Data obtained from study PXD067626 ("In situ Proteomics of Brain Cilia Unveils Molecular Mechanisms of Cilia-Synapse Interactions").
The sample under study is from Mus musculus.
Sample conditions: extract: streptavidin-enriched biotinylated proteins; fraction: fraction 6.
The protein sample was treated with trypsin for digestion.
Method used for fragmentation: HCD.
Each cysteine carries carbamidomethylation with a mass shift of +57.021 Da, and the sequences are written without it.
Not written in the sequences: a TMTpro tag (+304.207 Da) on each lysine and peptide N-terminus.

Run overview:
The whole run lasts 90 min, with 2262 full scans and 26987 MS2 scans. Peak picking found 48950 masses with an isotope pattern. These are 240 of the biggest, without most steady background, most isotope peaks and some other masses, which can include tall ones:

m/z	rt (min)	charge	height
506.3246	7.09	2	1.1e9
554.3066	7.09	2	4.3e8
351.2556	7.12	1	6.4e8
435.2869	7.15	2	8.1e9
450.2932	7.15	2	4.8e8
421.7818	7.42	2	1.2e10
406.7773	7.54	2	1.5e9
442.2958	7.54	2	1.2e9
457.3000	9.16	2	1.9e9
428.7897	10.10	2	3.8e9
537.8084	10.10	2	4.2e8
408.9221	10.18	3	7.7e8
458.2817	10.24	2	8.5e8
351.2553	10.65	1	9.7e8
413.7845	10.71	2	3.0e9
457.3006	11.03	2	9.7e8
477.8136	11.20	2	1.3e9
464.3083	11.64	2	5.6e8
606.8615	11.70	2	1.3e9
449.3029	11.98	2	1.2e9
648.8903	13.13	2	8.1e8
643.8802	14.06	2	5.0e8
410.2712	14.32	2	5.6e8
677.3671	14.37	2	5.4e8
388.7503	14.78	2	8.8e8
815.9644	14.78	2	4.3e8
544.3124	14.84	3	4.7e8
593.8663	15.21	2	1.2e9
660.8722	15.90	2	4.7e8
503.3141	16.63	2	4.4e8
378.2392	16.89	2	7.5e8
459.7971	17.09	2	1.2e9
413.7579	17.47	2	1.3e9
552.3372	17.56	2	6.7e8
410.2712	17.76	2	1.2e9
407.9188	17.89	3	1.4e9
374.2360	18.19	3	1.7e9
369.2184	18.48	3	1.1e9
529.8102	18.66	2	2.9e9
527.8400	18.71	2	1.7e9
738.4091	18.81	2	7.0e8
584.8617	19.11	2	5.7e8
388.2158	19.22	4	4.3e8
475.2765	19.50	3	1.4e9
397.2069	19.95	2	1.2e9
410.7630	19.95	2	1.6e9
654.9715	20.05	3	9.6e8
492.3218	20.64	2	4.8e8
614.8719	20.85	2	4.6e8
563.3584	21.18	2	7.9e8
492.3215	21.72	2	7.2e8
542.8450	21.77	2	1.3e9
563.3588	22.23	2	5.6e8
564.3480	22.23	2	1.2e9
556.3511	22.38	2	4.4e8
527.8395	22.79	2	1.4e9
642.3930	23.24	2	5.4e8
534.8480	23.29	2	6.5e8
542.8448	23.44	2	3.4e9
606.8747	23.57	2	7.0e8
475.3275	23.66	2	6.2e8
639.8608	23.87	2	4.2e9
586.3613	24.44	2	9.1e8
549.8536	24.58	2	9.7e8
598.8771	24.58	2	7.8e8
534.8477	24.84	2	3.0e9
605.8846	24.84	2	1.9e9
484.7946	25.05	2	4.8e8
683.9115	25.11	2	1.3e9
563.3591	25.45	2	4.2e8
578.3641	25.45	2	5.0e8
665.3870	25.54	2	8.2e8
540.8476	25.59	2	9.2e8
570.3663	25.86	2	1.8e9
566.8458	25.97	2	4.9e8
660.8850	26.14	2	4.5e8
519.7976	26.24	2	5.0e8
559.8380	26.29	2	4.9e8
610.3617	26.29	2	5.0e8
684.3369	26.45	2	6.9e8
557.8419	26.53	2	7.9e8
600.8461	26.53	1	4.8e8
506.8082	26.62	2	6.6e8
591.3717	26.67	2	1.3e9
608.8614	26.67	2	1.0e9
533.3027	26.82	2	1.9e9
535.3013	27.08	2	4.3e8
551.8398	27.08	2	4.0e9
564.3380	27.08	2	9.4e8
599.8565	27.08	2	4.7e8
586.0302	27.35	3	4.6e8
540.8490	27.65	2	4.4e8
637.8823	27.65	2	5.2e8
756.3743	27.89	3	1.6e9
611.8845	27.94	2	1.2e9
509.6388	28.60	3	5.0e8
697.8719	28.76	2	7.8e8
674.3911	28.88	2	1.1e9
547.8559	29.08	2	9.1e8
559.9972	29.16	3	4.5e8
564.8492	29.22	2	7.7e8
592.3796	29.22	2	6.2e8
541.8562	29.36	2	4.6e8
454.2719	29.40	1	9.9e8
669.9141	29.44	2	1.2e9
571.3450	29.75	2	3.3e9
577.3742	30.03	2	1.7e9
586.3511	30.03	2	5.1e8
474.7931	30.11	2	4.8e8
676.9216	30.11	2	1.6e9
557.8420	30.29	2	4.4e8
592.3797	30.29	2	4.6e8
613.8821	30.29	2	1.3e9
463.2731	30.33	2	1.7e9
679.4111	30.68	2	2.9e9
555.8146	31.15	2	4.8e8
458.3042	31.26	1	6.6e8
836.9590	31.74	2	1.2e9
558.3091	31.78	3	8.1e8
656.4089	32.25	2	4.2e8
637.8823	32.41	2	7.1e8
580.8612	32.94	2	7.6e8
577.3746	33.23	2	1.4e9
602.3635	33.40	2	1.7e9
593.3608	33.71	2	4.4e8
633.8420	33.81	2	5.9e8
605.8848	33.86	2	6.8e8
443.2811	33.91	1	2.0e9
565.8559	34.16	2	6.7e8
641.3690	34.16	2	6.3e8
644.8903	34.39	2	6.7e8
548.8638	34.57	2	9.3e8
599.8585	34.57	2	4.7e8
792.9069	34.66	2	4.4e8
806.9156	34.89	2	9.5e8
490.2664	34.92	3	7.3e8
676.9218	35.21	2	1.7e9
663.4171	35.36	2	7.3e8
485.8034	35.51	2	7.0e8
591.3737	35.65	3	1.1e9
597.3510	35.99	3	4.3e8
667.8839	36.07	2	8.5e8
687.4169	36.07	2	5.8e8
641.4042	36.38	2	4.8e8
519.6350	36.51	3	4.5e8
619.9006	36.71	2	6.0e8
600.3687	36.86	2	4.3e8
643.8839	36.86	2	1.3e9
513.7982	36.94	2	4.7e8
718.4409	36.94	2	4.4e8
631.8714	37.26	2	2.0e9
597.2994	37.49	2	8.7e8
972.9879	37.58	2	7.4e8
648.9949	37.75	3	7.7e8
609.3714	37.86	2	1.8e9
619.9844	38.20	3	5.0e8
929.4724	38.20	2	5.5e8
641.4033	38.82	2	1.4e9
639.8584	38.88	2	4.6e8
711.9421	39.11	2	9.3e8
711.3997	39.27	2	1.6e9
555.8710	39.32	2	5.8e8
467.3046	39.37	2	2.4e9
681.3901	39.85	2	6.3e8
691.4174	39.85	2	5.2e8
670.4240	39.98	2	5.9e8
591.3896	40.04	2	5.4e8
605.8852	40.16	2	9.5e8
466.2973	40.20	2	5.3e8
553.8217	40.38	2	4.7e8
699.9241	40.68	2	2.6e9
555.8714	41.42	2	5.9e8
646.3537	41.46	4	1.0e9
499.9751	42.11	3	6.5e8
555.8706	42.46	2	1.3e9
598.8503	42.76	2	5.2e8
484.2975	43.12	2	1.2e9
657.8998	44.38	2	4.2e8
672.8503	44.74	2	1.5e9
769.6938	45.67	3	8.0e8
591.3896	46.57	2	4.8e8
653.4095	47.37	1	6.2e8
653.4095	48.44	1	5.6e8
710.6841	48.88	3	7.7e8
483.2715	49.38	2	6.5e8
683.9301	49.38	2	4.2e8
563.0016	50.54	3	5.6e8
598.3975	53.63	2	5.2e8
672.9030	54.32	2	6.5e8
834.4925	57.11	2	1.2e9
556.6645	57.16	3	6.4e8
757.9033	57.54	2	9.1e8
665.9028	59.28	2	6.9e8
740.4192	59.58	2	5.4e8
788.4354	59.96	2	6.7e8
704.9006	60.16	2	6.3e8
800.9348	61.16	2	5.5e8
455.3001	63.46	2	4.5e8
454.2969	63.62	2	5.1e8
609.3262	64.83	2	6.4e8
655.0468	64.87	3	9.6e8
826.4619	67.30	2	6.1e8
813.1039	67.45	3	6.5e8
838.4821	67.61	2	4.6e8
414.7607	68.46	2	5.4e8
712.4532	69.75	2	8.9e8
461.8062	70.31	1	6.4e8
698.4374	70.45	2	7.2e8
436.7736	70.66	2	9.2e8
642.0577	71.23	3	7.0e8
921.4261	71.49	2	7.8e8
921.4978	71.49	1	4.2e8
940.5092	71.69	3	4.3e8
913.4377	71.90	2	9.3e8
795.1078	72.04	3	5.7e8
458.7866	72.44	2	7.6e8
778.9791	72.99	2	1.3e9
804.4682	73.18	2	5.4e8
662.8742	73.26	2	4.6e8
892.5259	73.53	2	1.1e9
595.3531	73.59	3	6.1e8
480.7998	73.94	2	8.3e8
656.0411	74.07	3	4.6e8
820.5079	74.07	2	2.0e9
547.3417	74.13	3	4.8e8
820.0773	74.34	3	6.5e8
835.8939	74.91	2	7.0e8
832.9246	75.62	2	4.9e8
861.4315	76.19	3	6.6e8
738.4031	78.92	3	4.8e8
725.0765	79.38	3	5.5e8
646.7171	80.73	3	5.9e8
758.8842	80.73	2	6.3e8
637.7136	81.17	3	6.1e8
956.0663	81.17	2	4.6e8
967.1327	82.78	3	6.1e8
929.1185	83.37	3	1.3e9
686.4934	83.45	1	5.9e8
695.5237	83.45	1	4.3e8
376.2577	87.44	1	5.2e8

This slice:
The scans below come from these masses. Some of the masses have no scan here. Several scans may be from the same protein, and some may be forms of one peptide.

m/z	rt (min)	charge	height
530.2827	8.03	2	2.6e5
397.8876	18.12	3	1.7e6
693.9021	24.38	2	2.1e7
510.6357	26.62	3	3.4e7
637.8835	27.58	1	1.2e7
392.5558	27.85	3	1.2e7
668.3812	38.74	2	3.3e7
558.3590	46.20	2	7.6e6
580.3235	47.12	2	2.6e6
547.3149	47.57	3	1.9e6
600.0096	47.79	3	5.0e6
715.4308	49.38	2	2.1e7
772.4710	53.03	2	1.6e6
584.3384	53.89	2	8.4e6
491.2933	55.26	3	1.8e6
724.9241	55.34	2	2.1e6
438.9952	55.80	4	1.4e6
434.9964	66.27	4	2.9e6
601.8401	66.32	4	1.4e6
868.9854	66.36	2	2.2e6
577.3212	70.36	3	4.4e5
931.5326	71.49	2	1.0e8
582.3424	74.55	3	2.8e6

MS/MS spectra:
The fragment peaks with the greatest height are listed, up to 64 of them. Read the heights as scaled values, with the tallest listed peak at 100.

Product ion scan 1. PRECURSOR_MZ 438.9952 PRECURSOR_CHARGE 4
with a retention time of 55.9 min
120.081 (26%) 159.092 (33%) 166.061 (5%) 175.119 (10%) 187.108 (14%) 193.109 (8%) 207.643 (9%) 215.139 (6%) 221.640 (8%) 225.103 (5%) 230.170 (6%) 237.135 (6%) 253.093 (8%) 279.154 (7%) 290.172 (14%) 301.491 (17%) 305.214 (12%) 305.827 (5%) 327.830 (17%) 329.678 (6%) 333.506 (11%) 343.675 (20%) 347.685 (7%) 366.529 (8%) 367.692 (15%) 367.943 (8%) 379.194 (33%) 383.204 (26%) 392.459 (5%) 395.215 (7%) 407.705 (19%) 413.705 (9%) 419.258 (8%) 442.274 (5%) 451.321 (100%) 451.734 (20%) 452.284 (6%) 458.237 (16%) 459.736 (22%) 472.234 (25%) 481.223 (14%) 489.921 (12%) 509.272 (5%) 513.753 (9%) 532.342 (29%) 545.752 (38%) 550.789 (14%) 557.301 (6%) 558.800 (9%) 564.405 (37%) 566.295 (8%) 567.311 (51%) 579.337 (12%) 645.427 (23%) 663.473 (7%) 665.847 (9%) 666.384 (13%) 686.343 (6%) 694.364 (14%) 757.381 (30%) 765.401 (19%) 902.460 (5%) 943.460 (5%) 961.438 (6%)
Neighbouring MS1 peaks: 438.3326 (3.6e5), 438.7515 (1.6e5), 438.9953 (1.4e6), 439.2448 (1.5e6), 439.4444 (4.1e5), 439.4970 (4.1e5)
Ion assignments: 451.321 is y1 +K, 564.405 is y2 +L, 663.473 is y3 +V, 442.274 is b1 +H, 221.640 is b1^2, 557.301 is b2 +D, 279.154 is b2^2, 686.343 is b3 +E, 343.675 is b3^2, 757.381 is b4 +A, 379.194 is b4^2, 943.460 is b5 +W, 472.234 is b5^2, 545.752 is b6^2 +M[Oxidation], 159.092 is imm W, 305.214 is tag ion
Assignment: HDEAWM[Oxidation]VLK 99%

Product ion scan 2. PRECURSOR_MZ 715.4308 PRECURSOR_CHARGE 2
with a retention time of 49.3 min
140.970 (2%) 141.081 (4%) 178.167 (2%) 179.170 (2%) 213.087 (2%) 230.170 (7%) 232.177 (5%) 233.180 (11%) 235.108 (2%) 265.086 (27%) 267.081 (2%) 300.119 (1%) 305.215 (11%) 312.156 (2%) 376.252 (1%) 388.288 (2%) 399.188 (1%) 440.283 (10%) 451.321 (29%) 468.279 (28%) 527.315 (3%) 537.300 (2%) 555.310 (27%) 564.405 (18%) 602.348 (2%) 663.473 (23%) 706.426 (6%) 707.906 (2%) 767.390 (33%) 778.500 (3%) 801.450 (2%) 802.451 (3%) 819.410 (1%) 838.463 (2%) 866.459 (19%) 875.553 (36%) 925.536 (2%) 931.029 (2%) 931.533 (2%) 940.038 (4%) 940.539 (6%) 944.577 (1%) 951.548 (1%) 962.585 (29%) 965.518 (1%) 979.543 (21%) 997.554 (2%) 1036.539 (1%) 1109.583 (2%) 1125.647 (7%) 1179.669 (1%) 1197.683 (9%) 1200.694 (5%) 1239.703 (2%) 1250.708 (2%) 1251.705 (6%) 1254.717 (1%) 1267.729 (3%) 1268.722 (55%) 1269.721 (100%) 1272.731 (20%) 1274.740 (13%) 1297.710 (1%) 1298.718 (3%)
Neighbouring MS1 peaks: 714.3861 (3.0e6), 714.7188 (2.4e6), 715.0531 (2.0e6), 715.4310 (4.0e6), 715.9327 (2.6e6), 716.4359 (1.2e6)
Ion assignments: 451.321 is y1 +K, 564.405 is y2 +L, 663.473 is y3 +V, 778.500 is y4 +D, 875.553 is y5 +P, 962.585 is y6 +S, 468.279 is b1 +Y, 555.310 is b2 +S, 767.390 is b4 +PD, 866.459 is b5 +V, 979.543 is b6 +L, 944.577 is y6-H2O, 537.300 is b2-H2O, 440.283 is a1, 527.315 is a2, 838.463 is a5, 951.548 is a6, 706.426 is prec-H2O^2, 213.087 is internal-PD, 300.119 is internal-SPD, 312.156 is internal-PDV, 399.188 is internal-SPDV, 305.215 is tag ion
Assignment: YSPDVLK 99%

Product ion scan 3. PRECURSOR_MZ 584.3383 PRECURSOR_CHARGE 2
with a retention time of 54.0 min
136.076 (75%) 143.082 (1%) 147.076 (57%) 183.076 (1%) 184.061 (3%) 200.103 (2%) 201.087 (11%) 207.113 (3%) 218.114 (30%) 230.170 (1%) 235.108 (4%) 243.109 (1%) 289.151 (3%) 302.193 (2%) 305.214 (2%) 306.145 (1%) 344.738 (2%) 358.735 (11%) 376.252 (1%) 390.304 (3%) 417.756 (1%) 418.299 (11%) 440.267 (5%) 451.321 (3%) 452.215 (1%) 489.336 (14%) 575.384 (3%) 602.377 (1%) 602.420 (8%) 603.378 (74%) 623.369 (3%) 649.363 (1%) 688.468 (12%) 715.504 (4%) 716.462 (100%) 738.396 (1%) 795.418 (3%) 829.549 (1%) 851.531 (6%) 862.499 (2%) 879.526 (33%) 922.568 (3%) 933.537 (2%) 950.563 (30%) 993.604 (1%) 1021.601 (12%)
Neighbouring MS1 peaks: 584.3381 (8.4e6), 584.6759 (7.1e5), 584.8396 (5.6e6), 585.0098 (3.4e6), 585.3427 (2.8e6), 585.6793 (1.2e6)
Ion assignments: 147.076 is y1 +Q, 218.114 is y2 +A, 289.151 is y3 +A, 452.215 is y4 +Y, 418.299 is b1 +L, 489.336 is b2 +A, 603.378 is b3 +N, 716.462 is b4 +I, 879.526 is b5 +Y, 950.563 is b6 +A, 1021.601 is b7 +A, 200.103 is y2-H2O, 201.087 is y2-NH3, 862.499 is b5-NH3, 933.537 is b6-NH3, 390.304 is a1, 575.384 is a3, 688.468 is a4, 851.531 is a5, 922.568 is a6, 993.604 is a7, 143.082 is internal-AA, 207.113 is internal-YA-CO, 235.108 is internal-YA, 306.145 is internal-YAA, 136.076 is imm Y, 305.214 is tag ion
Assignment: LANIYAAQ 99%

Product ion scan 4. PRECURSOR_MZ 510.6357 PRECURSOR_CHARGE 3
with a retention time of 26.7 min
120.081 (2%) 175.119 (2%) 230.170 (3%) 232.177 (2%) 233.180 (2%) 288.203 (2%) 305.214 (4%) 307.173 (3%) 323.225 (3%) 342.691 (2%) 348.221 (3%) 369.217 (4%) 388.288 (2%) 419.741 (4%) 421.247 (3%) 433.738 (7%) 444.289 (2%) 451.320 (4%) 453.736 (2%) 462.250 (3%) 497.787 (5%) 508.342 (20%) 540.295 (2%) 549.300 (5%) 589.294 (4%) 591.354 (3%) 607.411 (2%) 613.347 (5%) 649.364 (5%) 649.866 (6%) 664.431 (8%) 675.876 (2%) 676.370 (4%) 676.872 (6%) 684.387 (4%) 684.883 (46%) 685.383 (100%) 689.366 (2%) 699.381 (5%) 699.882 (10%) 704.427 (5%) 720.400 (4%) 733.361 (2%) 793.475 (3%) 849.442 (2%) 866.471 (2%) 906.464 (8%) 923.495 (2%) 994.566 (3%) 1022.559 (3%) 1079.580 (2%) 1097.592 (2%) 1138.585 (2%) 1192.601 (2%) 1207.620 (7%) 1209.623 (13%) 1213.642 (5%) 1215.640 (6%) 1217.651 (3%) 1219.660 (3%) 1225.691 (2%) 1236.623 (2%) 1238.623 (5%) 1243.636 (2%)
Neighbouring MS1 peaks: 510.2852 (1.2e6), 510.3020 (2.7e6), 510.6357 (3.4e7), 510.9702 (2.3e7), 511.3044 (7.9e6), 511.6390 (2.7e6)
Ion assignments: 451.320 is y1 +K, 508.342 is y2 +G, 607.411 is y3 +V, 664.431 is y4 +G, 793.475 is y5 +E, 369.217 is b3^2 +RFE, 866.471 is b4 +E, 433.738 is b4^2, 923.495 is b5 +G, 462.250 is b5^2, 1022.559 is b6 +V, 1079.580 is b7 +G, 540.295 is b7^2, 591.354 is b2-NH3, 720.400 is b3-NH3, 849.442 is b4-NH3, 906.464 is b5-NH3, 453.736 is b5-NH3^2, 994.566 is a6, 120.081 is imm F, 305.214 is tag ion
Assignment: RFEEGVGK 99%

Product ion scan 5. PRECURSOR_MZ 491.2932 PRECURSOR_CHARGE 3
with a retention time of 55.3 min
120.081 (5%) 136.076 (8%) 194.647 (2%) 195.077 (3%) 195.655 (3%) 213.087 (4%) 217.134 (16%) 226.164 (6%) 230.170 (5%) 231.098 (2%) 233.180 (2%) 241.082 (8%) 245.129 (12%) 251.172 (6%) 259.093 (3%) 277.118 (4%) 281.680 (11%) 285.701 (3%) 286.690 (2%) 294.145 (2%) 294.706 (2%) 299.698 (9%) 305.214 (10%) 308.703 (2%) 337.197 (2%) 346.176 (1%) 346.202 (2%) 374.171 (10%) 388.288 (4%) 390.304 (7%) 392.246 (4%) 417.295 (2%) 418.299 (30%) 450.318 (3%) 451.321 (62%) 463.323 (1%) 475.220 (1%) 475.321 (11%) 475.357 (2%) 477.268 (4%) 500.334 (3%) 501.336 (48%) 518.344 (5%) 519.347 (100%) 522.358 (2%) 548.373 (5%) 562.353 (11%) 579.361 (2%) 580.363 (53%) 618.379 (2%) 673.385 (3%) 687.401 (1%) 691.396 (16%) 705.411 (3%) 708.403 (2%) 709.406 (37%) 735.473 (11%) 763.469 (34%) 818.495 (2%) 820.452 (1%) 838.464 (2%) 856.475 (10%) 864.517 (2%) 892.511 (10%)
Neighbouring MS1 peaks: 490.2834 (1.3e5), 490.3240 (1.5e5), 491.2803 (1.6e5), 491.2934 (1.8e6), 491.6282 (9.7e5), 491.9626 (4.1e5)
Ion assignments: 451.321 is y1 +K, 226.164 is y1^2, 580.363 is y2 +E, 709.406 is y3 +E, 856.475 is y4 +F, 477.268 is y5^2 +P, 418.299 is b1 +I, 519.347 is b2 +T, 763.469 is b4 +PF, 892.511 is b5 +E, 562.353 is y2-H2O, 281.680 is y2-H2O^2, 691.396 is y3-H2O, 346.202 is y3-H2O^2, 838.464 is y4-H2O, 501.336 is b2-H2O, 390.304 is a1, 735.473 is a4, 864.517 is a5, 217.134 is internal-PF-CO, 231.098 is internal-EE-CO, 241.082 is internal-EE-H2O, 245.129 is internal-PF, 259.093 is internal-EE, 277.118 is internal-FE, 346.176 is internal-TPF, 374.171 is internal-PFE, 475.220 is internal-TPFE, 120.081 is imm F, 305.214 is tag ion
Assignment: ITPFEEK 99%

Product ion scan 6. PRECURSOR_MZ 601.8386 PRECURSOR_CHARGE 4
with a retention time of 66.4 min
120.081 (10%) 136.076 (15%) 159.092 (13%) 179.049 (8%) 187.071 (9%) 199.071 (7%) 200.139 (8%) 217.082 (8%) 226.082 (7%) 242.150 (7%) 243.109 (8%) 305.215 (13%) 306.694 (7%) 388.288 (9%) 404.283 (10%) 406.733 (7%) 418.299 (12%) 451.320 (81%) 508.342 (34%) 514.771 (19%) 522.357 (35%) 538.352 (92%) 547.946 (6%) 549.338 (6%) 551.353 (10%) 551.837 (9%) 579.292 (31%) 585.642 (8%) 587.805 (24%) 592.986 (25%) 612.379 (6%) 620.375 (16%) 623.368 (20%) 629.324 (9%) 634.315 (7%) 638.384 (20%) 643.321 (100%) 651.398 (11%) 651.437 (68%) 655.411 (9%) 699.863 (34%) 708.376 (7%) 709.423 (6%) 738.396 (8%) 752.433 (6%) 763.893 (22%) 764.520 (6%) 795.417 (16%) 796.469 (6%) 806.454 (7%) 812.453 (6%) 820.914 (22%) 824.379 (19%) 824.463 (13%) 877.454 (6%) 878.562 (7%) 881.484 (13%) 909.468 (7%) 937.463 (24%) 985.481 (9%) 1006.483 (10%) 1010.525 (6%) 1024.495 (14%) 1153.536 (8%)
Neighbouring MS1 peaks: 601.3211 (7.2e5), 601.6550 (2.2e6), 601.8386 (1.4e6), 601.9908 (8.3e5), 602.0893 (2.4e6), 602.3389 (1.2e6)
Ion assignments: 451.320 is y1 +K, 538.352 is y2 +S, 651.437 is y3 +I, 764.520 is y4 +I, 878.562 is y5 +N, 418.299 is b1 +L, 612.379 is b3 +GH, 306.694 is b3^2, 812.453 is b5 +AE, 406.733 is b5^2, 514.771 is b7^2 +TD, 579.292 is b8^2 +E, 643.321 is b9^2 +Q, 699.863 is b10^2 +L, 763.893 is b11^2 +Q, 820.914 is b12^2 +N, 877.454 is b13^2 +I, 551.353 is y7-H2O^2, 1010.525 is b7-H2O, 634.315 is b9-H2O^2, 199.071 is internal-TD-H2O, 217.082 is internal-TD, 242.150 is internal-QL, 243.109 is internal-QN, 305.215 is tag ion
Assignment: LGHAETDEQLQNIISK 99%

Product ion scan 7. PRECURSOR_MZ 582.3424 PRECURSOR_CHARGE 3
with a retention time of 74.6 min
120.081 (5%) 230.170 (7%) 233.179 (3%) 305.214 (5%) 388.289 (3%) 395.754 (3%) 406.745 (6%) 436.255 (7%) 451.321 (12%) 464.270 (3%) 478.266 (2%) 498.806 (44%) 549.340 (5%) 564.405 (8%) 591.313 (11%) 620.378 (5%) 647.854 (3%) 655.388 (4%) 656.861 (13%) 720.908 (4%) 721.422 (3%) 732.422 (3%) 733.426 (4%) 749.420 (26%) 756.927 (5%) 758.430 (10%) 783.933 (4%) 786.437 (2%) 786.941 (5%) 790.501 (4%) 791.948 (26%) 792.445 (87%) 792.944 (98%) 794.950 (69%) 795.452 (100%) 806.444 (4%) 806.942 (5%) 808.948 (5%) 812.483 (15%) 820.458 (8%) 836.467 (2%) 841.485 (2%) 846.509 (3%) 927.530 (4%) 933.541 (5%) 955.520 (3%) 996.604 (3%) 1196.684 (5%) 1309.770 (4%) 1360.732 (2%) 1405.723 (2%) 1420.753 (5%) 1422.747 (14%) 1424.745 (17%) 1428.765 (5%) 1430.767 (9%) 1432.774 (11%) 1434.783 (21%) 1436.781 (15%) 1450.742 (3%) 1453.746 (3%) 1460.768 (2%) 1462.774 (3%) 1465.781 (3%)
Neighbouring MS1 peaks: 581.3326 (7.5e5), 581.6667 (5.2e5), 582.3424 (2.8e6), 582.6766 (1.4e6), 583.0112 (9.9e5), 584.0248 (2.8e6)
Ion assignments: 451.321 is y1 +K, 564.405 is y2 +L, 812.483 is y4 +PE[Cation:Na], 406.745 is y4^2, 996.604 is y6 +AI, 498.806 is y6^2, 1196.684 is y8 +AE, 1309.770 is y9 +I, 655.388 is y9^2, 436.255 is b1 +M, 549.340 is b2 +I, 620.378 is b3 +A, 749.420 is b4 +E, 820.458 is b5 +A, 933.541 is b6 +I, 795.452 is y4-NH3, 721.422 is a4, 305.214 is tag ion
Assignment: MIAEAIPELK and a sodium ion in place of a proton (+21.982 Da), position not fixed by the fragments 90%

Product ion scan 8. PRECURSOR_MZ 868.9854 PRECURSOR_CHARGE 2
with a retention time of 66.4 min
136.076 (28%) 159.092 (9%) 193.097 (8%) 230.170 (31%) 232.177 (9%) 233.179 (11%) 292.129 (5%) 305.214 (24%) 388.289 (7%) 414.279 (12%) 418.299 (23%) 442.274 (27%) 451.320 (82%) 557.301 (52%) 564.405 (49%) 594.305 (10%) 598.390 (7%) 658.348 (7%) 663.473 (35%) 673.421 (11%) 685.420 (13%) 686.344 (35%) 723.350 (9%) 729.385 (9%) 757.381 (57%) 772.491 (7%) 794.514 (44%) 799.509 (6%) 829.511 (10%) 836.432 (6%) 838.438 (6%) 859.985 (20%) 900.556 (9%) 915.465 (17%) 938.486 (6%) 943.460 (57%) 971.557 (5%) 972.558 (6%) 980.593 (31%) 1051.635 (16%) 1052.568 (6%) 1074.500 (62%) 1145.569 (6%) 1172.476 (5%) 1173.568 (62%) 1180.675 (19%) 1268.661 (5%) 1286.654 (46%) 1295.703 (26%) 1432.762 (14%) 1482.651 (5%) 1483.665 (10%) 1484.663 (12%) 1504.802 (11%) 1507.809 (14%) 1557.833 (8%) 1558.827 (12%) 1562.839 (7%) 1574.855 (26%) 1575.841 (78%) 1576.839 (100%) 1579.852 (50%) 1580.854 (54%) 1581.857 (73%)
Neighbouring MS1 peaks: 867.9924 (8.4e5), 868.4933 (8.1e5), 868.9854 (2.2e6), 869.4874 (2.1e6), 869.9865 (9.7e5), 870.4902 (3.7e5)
Against scan 1, this peptide measures about 16.00 Da lighter. Shared peaks include scan 1's b1, b2, b3, b4, b5, y1, y2 and y3.
Ion assignments: 451.320 is y1 +K, 564.405 is y2 +L, 663.473 is y3 +V, 794.514 is y4 +M, 980.593 is y5 +W, 1051.635 is y6 +A, 1180.675 is y7 +E, 1295.703 is y8 +D, 442.274 is b1 +H, 557.301 is b2 +D, 686.344 is b3 +E, 757.381 is b4 +A, 943.460 is b5 +W, 1074.500 is b6 +M, 1173.568 is b7 +V, 1286.654 is b8 +L, 414.279 is a1, 658.348 is a3, 729.385 is a4, 915.465 is a5, 1145.569 is a7, 859.985 is prec-H2O^2, 159.092 is imm W, 305.214 is tag ion
Assignment: HDEAWMVLK 99%

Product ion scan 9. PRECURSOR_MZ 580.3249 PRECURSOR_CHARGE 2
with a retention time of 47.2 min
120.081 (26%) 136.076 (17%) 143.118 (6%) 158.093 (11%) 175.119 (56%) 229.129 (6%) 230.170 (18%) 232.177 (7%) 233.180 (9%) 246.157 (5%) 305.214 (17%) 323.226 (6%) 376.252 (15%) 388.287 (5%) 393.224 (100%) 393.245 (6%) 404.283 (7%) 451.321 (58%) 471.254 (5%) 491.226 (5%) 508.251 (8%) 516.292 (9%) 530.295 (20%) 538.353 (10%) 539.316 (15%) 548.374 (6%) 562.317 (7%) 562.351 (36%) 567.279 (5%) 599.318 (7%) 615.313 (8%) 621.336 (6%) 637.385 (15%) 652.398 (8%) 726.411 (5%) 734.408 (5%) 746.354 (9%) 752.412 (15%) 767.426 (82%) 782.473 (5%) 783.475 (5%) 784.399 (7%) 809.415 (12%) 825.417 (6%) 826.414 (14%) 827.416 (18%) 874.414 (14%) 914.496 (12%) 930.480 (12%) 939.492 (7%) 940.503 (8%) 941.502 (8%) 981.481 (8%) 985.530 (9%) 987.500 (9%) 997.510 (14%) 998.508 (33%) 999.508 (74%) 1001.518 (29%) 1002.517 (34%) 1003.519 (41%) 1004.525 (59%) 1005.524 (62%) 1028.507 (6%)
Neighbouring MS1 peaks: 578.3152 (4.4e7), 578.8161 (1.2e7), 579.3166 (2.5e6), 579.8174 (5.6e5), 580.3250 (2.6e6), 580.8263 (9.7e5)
Ion assignments: 175.119 is y1 +R, 246.157 is y2 +A, 393.224 is y3 +F, 508.251 is y4 +D, 621.336 is y5 +I, 784.399 is y6 +Y, 376.252 is b1 +A, 539.316 is b2 +Y, 652.398 is b3 +I, 767.426 is b4 +D, 914.496 is b5 +F, 985.530 is b6 +A, 158.093 is y1-NH3, 229.129 is y2-NH3, 491.226 is y4-NH3, 120.081 is imm F, 136.076 is imm Y, 305.214 is tag ion
Assignment: AYIDFAR 99%

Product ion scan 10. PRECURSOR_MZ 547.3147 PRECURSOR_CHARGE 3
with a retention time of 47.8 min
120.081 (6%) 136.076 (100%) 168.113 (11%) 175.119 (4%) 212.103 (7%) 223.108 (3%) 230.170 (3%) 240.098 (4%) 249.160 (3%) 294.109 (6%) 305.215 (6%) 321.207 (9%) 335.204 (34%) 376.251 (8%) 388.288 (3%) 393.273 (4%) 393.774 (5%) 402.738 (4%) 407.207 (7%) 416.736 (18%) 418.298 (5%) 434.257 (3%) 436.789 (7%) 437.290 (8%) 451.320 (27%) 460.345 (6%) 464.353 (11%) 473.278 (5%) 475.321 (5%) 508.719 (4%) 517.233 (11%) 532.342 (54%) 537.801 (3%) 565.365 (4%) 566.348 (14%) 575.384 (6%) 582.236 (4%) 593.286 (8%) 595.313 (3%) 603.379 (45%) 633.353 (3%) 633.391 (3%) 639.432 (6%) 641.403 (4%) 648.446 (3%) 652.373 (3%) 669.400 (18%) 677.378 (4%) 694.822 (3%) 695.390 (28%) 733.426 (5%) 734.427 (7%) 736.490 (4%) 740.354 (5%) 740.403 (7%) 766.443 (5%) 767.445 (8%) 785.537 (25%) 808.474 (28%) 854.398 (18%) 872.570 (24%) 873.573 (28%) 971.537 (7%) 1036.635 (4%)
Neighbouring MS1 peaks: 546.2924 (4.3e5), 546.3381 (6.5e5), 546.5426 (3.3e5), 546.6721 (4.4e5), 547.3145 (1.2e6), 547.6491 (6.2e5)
Ion assignments: 451.320 is y1 +K, 566.348 is y2 +D, 695.390 is y3 +E, 808.474 is y4 +L, 971.537 is y5 +Y, 418.298 is b1 +L, 532.342 is b2 +N, 669.400 is b3 +H, 335.204 is b3^2, 416.736 is b4^2 +Y, 473.278 is b5^2 +L, 537.801 is b6^2 +E, 595.313 is b7^2 +D, 677.378 is y3-H2O, 652.373 is b3-NH3, 641.403 is a3, 136.076 is imm Y, 305.215 is tag ion
Assignment: LNHYLEDK 99%

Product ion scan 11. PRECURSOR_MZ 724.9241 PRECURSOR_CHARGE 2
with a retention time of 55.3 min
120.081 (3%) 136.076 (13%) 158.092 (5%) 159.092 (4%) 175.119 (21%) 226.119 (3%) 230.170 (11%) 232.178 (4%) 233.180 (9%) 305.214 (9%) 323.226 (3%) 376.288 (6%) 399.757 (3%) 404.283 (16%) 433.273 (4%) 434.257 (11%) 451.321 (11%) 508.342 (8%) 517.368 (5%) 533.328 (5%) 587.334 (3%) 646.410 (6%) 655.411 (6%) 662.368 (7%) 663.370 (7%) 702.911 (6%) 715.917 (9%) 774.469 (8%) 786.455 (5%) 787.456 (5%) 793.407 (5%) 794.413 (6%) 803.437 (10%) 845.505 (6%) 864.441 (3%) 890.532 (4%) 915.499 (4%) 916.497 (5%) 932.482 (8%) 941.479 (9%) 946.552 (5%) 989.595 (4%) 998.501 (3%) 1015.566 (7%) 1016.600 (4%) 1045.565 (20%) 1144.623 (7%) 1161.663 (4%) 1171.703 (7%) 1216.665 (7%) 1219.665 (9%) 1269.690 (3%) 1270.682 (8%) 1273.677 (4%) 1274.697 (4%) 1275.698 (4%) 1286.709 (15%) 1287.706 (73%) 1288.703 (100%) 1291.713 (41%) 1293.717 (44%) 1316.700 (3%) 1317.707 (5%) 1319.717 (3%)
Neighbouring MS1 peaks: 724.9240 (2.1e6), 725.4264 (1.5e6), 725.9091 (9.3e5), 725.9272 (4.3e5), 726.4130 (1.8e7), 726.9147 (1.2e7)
Ion assignments: 175.119 is y1 +R, 803.437 is y7, 932.482 is y8 +E, 1045.565 is y9 +L, 404.283 is b1 +V, 517.368 is b2 +L, 646.410 is b3 +E, 774.469 is b4 +Q, 845.505 is b5 +A, 946.552 is b6 +T, 158.092 is y1-NH3, 1144.623 is b8-NH3, 376.288 is a1, 715.917 is prec-H2O^2, 305.214 is tag ion
Assignment: VLEQATQSLR 99%

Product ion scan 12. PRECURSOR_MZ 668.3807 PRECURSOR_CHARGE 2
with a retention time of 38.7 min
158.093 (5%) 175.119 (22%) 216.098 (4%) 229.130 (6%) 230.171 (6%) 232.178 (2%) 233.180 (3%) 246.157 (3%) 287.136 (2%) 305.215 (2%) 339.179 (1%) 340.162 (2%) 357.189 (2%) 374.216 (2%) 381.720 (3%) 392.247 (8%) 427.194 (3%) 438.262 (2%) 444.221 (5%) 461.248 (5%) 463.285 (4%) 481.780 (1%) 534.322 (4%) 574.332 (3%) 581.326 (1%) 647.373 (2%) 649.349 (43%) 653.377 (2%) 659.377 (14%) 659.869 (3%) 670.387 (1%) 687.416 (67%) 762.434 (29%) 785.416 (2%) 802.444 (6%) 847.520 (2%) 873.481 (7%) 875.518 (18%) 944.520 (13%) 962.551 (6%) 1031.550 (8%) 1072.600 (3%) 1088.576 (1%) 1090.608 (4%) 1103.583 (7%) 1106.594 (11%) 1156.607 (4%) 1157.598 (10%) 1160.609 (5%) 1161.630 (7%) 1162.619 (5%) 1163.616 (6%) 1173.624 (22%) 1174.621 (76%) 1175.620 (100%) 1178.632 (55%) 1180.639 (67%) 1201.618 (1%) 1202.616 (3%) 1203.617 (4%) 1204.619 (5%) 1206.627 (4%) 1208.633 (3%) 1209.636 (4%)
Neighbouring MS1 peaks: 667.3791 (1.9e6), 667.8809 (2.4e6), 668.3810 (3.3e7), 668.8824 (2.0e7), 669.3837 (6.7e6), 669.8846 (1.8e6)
Ion assignments: 175.119 is y1 +R, 246.157 is y2 +A, 374.216 is y3 +Q, 461.248 is y4 +S, 574.332 is y5 +I, 687.416 is y6 +L, 802.444 is y7 +D, 873.481 is y8 +A, 944.520 is y9 +A, 392.247 is b1 +S, 463.285 is b2 +A, 534.322 is b3 +A, 649.349 is b4 +D, 762.434 is b5 +L, 875.518 is b6 +I, 962.551 is b7 +S, 1090.608 is b8 +Q, 158.093 is y1-NH3, 229.130 is y2-NH3, 357.189 is y3-NH3, 444.221 is y4-NH3, 670.387 is y6-NH3, 785.416 is y7-NH3, 1072.600 is b8-H2O, 847.520 is a6, 659.377 is prec-H2O^2, 659.869 is prec-NH3^2, 287.136 is internal-SQA, 305.215 is tag ion
Assignment: SAADLISQAR 99%

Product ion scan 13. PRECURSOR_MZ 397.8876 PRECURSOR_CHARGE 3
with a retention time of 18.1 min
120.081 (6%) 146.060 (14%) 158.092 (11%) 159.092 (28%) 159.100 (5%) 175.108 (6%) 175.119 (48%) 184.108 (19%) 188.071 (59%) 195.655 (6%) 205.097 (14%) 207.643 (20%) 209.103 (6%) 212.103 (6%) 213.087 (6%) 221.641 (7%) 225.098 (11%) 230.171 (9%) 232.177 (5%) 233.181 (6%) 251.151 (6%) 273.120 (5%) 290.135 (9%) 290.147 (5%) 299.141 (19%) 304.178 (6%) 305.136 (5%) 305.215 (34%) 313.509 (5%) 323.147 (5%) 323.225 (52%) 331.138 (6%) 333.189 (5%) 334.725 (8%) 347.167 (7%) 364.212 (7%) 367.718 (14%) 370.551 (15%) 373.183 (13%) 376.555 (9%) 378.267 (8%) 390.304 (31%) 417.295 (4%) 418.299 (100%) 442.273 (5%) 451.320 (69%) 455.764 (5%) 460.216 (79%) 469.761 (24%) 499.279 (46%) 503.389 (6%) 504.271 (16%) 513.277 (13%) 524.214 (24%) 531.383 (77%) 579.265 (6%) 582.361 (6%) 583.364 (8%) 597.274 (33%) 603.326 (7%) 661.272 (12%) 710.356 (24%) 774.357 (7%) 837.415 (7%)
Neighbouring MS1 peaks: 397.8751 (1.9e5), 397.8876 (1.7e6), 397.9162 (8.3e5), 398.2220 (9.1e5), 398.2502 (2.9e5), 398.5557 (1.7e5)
Ion assignments: 175.119 is y1 +R, 290.147 is y2 +D, 524.214 is y4 +SM[Oxidation], 661.272 is y5 +H, 331.138 is y5^2, 774.357 is y6 +L, 418.299 is b1 +I, 531.383 is b2 +L, 334.725 is b3^2 +H, 158.092 is y1-NH3, 273.120 is y2-NH3, 373.183 is y3-CH4SO, 460.216 is y4-CH4SO, 597.274 is y5-CH4SO, 299.141 is y5-CH4SO^2, 710.356 is y6-CH4SO, 390.304 is a1, 503.389 is a2, 376.555 is prec-CH4SO^3, 305.215 is tag ion
Assignment: ILHSM[Oxidation]DR 98%

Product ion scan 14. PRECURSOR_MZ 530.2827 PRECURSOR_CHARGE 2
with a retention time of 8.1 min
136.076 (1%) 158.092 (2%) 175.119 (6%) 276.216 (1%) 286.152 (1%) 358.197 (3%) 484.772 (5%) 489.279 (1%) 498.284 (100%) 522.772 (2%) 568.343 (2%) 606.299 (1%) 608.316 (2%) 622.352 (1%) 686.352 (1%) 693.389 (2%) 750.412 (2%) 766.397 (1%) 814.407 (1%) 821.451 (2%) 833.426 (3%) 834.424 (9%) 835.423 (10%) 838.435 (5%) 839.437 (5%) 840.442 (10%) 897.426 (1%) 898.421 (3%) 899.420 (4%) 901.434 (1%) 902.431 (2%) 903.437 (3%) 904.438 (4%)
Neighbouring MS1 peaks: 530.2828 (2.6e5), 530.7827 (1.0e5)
Ion assignments: 175.119 is y1 +R, 608.316 is y6, 686.352 is b3 +M[Oxidation]AY, 814.407 is b5 +AG, 158.092 is y1-NH3, 286.152 is y3-NH3, 622.352 is b3-CH4SO, 693.389 is b4-CH4SO, 750.412 is b5-CH4SO, 821.451 is b6-CH4SO, 498.284 is prec-CH4SO^2, 136.076 is imm Y
Assignment: M[Oxidation]AYAGAR 80%; other 20%

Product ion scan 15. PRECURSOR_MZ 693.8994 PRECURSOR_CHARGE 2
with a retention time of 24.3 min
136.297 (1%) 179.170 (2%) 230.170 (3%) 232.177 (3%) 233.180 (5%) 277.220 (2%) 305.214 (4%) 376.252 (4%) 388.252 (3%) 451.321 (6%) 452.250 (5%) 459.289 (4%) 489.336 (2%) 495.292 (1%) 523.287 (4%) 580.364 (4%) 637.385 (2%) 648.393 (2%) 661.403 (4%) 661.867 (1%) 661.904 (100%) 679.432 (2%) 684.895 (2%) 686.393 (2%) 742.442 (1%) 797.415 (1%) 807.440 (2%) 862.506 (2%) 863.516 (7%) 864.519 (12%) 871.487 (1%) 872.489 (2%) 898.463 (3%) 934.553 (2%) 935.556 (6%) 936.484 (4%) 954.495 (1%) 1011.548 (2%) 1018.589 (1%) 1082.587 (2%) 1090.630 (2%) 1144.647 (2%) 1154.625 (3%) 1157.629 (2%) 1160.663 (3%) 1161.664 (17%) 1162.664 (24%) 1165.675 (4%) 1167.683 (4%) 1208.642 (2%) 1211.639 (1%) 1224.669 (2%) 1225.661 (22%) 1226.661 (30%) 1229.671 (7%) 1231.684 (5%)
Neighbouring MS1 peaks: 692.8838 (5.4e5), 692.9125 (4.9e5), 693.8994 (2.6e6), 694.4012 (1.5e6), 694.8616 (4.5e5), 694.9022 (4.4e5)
Ion assignments: 451.321 is y1 +K, 580.364 is y2 +E, 637.385 is y3 +G, 797.415 is y4 +C, 898.463 is y5 +T, 1011.548 is y6 +I, 376.252 is b1 +A, 489.336 is b2 +I, 807.440 is b5 +TCG, 936.484 is b6 +E, 684.895 is prec-H2O^2, 305.214 is tag ion
Assignment: AITCGEK 50%; ALCTGEK 40%

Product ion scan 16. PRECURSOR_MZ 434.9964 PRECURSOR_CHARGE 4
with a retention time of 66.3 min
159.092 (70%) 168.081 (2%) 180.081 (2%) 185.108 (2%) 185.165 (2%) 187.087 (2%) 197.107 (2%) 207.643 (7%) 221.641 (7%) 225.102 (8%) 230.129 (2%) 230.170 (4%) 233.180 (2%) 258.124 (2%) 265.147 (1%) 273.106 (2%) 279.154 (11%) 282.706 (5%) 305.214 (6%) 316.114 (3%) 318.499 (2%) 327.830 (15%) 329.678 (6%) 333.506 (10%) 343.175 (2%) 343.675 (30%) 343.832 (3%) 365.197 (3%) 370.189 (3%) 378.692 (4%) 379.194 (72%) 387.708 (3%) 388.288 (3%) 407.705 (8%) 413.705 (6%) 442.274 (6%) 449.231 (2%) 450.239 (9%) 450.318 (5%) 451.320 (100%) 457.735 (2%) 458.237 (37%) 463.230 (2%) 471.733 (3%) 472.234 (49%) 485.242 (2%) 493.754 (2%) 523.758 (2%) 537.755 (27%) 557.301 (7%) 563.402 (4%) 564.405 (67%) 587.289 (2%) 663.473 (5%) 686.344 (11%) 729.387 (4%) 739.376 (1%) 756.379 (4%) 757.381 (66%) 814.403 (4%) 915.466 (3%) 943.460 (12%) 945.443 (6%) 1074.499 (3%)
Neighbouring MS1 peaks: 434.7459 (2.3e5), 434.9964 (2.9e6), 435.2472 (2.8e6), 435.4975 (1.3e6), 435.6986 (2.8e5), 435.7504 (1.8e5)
The same neutral mass as scan 8, at another charge and at about the same time. Recurring here: that scan's b2, b3, b4, b5, b6, y1, y2 and y3.
Ion assignments: 451.320 is y1 +K, 564.405 is y2 +L, 282.706 is y2^2, 663.473 is y3 +V, 442.274 is b1 +H, 221.641 is b1^2, 557.301 is b2 +D, 279.154 is b2^2, 686.344 is b3 +E, 343.675 is b3^2, 757.381 is b4 +A, 379.194 is b4^2, 943.460 is b5 +W, 472.234 is b5^2, 1074.499 is b6 +M, 537.755 is b6^2, 587.289 is b7^2 +V, 739.376 is b4-H2O, 370.189 is b4-H2O^2, 463.230 is b5-H2O^2, 729.387 is a4, 915.466 is a5, 230.129 is internal-AW-CO, 258.124 is internal-AW, 316.114 is internal-DEA, 159.092 is imm W, 305.214 is tag ion
Assignment: HDEAWMVLK 99%

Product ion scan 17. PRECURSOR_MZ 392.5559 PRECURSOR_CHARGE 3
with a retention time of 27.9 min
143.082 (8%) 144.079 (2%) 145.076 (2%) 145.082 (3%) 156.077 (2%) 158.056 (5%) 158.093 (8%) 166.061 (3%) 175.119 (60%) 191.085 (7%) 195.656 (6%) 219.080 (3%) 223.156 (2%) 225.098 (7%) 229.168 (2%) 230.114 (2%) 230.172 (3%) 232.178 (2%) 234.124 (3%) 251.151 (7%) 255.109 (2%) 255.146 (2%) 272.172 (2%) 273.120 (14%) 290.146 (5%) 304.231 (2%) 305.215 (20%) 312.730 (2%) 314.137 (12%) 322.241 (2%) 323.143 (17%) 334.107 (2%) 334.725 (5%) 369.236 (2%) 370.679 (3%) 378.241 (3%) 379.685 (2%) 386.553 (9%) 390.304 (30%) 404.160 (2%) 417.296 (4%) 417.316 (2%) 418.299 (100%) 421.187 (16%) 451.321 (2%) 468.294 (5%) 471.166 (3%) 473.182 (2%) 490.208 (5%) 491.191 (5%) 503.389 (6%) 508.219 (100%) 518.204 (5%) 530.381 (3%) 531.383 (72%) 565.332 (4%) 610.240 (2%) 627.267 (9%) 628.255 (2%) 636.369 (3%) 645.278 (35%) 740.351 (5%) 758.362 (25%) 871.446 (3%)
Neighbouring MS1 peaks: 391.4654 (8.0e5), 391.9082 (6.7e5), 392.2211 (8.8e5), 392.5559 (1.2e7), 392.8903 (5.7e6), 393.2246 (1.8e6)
Compared with scan 13, the neutral mass is about 16.00 Da lighter. The peaks in common include that scan's b1, b2, b3^2, y1 and y2. Moved by the same mass, divided by the ion's charge: that scan's y4 to 508.219, y5 to 645.278, y5^2 to 323.143, y6 to 758.362.
Ion assignments: 175.119 is y1 +R, 290.146 is y2 +D, 421.187 is y3 +M, 508.219 is y4 +S, 645.278 is y5 +H, 323.143 is y5^2, 758.362 is y6 +L, 379.685 is y6^2, 418.299 is b1 +I, 531.383 is b2 +L, 334.725 is b3^2 +H, 378.241 is b4^2 +S, 158.093 is y1-NH3, 273.120 is y2-NH3, 404.160 is y3-NH3, 490.208 is y4-H2O, 491.191 is y4-NH3, 627.267 is y5-H2O, 628.255 is y5-NH3, 314.137 is y5-H2O^2, 740.351 is y6-H2O, 370.679 is y6-H2O^2, 369.236 is b4-H2O^2, 390.304 is a1, 503.389 is a2, 386.553 is prec-H2O^3, 191.085 is internal-SM-CO, 219.080 is internal-SM, 223.156 is internal-LH-CO, 225.098 is internal-HS, 251.151 is internal-LH, 334.107 is internal-SMD, 471.166 is internal-HSMD, 305.215 is tag ion
Assignment: ILHSMDR 99%

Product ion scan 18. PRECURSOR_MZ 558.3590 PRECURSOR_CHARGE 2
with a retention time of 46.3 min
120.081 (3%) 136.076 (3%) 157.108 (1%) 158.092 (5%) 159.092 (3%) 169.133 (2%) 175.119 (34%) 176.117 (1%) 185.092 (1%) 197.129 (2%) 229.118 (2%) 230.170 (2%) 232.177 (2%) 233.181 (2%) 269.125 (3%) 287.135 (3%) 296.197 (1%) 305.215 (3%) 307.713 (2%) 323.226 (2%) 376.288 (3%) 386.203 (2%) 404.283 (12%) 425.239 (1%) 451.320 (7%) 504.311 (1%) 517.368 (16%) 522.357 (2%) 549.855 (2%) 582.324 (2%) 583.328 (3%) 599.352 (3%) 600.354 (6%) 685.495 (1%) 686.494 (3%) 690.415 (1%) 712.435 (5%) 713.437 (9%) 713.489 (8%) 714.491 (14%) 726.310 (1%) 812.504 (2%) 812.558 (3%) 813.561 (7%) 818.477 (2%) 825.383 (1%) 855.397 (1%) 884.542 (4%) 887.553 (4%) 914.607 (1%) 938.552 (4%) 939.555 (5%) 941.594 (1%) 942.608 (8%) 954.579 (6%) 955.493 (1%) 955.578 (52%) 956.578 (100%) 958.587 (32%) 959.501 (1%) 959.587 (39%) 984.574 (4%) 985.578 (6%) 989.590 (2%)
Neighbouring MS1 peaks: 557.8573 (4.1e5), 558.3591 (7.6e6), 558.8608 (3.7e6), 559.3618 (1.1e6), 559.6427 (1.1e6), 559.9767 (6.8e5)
Ion assignments: 175.119 is y1 +R, 599.352 is y5, 712.435 is y6 +L, 404.283 is b1 +V, 517.368 is b2 +L, 713.489 is b4 +PV, 812.558 is b5 +V, 941.594 is b6 +E, 157.108 is y1-H2O, 158.092 is y1-NH3, 287.135 is y2-NH3, 386.203 is y3-NH3, 582.324 is y5-NH3, 376.288 is a1, 685.495 is a4, 296.197 is internal-PVV, 425.239 is internal-PVVE, 305.215 is tag ion
Assignment: VLPVVER 98%

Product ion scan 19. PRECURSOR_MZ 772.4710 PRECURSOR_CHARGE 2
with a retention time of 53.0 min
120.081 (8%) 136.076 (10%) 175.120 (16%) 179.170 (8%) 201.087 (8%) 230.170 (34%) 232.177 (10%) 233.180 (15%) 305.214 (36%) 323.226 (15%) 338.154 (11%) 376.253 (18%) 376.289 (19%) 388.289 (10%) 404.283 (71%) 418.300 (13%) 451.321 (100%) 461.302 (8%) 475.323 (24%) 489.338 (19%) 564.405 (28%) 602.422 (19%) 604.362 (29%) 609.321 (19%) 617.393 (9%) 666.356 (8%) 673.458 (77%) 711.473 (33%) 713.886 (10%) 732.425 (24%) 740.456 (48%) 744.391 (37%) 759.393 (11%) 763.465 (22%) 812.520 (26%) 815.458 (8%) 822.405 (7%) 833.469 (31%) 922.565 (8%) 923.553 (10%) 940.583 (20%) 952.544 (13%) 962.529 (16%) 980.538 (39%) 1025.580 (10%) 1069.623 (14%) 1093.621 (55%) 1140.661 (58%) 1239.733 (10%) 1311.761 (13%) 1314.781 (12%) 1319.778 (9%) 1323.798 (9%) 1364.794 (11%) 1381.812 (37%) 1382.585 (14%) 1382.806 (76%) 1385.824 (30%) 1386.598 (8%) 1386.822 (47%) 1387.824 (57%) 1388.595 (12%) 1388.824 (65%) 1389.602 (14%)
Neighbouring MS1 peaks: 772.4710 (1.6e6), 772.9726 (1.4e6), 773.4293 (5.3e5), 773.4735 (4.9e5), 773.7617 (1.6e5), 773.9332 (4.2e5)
Ion assignments: 451.321 is y1 +K, 564.405 is y2 +I, 711.473 is y3 +F, 812.520 is y4 +T, 940.583 is y5 +Q, 1069.623 is y6 +E, 1140.661 is y7 +A, 404.283 is b1 +V, 475.323 is b2 +A, 604.362 is b3 +E, 732.425 is b4 +Q, 833.469 is b5 +T, 980.538 is b6 +F, 1093.621 is b7 +I, 922.565 is y5-H2O, 923.553 is y5-NH3, 815.458 is b5-H2O, 962.529 is b6-H2O, 376.289 is a1, 952.544 is a6, 763.465 is prec-H2O^2, 201.087 is internal-AE, 120.081 is imm F, 305.214 is tag ion
Assignment: VAEQTFIK 99%

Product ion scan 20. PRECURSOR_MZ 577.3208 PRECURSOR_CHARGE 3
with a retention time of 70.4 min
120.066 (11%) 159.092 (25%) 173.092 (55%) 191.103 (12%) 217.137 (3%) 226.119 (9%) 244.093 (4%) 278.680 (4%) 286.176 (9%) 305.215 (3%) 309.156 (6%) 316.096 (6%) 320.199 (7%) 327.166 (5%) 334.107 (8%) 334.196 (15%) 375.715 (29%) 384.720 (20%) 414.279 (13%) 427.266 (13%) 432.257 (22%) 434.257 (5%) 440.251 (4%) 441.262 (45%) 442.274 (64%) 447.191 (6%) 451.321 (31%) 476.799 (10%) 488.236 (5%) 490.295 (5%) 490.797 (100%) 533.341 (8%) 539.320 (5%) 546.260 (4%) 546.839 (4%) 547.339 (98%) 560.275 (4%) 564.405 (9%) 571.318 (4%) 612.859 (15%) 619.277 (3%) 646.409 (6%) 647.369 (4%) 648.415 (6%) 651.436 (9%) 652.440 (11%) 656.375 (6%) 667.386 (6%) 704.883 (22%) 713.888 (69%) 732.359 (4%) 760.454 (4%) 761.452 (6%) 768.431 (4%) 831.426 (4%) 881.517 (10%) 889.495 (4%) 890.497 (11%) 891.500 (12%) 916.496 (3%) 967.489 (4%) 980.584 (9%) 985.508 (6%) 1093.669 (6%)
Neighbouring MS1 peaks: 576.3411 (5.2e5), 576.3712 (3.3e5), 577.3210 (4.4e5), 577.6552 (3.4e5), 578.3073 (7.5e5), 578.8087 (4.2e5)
Ion assignments: 120.066 is y1 +T, 191.103 is y2 +A, 442.274 is b1 +H, 667.386 is b3 +PQ, 334.196 is b3^2, 768.431 is b4 +T, 384.720 is b4^2, 881.517 is b5 +I, 441.262 is b5^2, 980.584 is b6 +V, 490.797 is b6^2, 1093.669 is b7 +L, 547.339 is b7^2, 612.859 is b8^2 +M, 656.375 is b9^2 +S, 713.888 is b10^2 +D, 173.092 is y2-H2O, 286.176 is y3-H2O, 488.236 is y5-H2O, 619.277 is y6-H2O, 732.359 is y7-H2O, 831.426 is y8-H2O, 375.715 is b4-H2O^2, 432.257 is b5-H2O^2, 647.369 is b9-H2O^2, 704.883 is b10-H2O^2, 414.279 is a1, 571.318 is prec-H2O^3, 226.119 is internal-PQ, 309.156 is internal-PQT-H2O, 316.096 is internal-MSD-H2O, 327.166 is internal-PQT, 334.107 is internal-MSD, 440.251 is internal-PQTI, 447.191 is internal-LMSD, 539.320 is internal-PQTIV, 305.215 is tag ion
Assignment: HPQTIVLMSDLAT 99%

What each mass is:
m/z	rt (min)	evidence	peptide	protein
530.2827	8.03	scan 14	M[Oxidation]AYAGAR (uncertain)	Mdh2, if the peptide is right
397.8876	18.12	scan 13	ILHSM[Oxidation]DR	Slc25a23
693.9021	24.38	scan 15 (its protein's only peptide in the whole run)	AITCGEK (only a guess)	Wwc1, if the peptide is right (rests on one peptide)
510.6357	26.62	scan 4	RFEEGVGK	Exoc8
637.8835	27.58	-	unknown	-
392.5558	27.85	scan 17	ILHSMDR	Slc25a23
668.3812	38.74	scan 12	SAADLISQAR	Dpysl3
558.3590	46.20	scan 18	VLPVVER	Exoc8
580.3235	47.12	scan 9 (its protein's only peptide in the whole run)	AYIDFAR	Tpi1 (rests on one peptide)
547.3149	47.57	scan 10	LNHYLEDK	Exoc8
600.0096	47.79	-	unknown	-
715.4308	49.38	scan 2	YSPDVLK	Ecpas
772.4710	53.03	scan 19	VAEQTFIK	Sgip1
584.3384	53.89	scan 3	LANIYAAQ	Ttc19
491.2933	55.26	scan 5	ITPFEEK	Mdh2
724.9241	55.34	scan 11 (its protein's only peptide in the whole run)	VLEQATQSLR	Dym (rests on one peptide)
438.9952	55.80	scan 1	HDEAWM[Oxidation]VLK	Sv2a
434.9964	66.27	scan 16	HDEAWMVLK	Sv2a
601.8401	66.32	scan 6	LGHAETDEQLQNIISK	Ecpas
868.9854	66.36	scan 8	HDEAWMVLK	Sv2a
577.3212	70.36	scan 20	HPQTIVLMSDLAT	Ttc19
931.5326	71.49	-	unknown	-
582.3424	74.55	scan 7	MIAEAIPELK with a sodium ion in place of a proton (+21.982 Da) (unlocalised)	Mdh2

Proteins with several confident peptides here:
- Scans 2 and 6: 2 peptides of Proteasome adapter and scaffold protein ECM29 (Ecpas, Q6PDI5). These scans cover residues 17-32 and 1464-1470 of its 1840 residues.
- Scans 3 and 20: 2 peptides of Tetratricopeptide repeat protein 19, mitochondrial (Ttc19, Q8CC21). These scans cover residues 176-183 and 265-277 of its 365 residues.
- Scans 4, 10 and 18: 3 peptides of Exocyst complex component 8 (Exoc8, Q6PGF7). These scans cover residues 354-361 and 676-690 of its 716 residues.
- Scans 5 and 7: 2 peptides of Malate dehydrogenase, mitochondrial (Mdh2, P08249). These scans cover residues 308-324 of its 338 residues. Scan 14 may belong here too.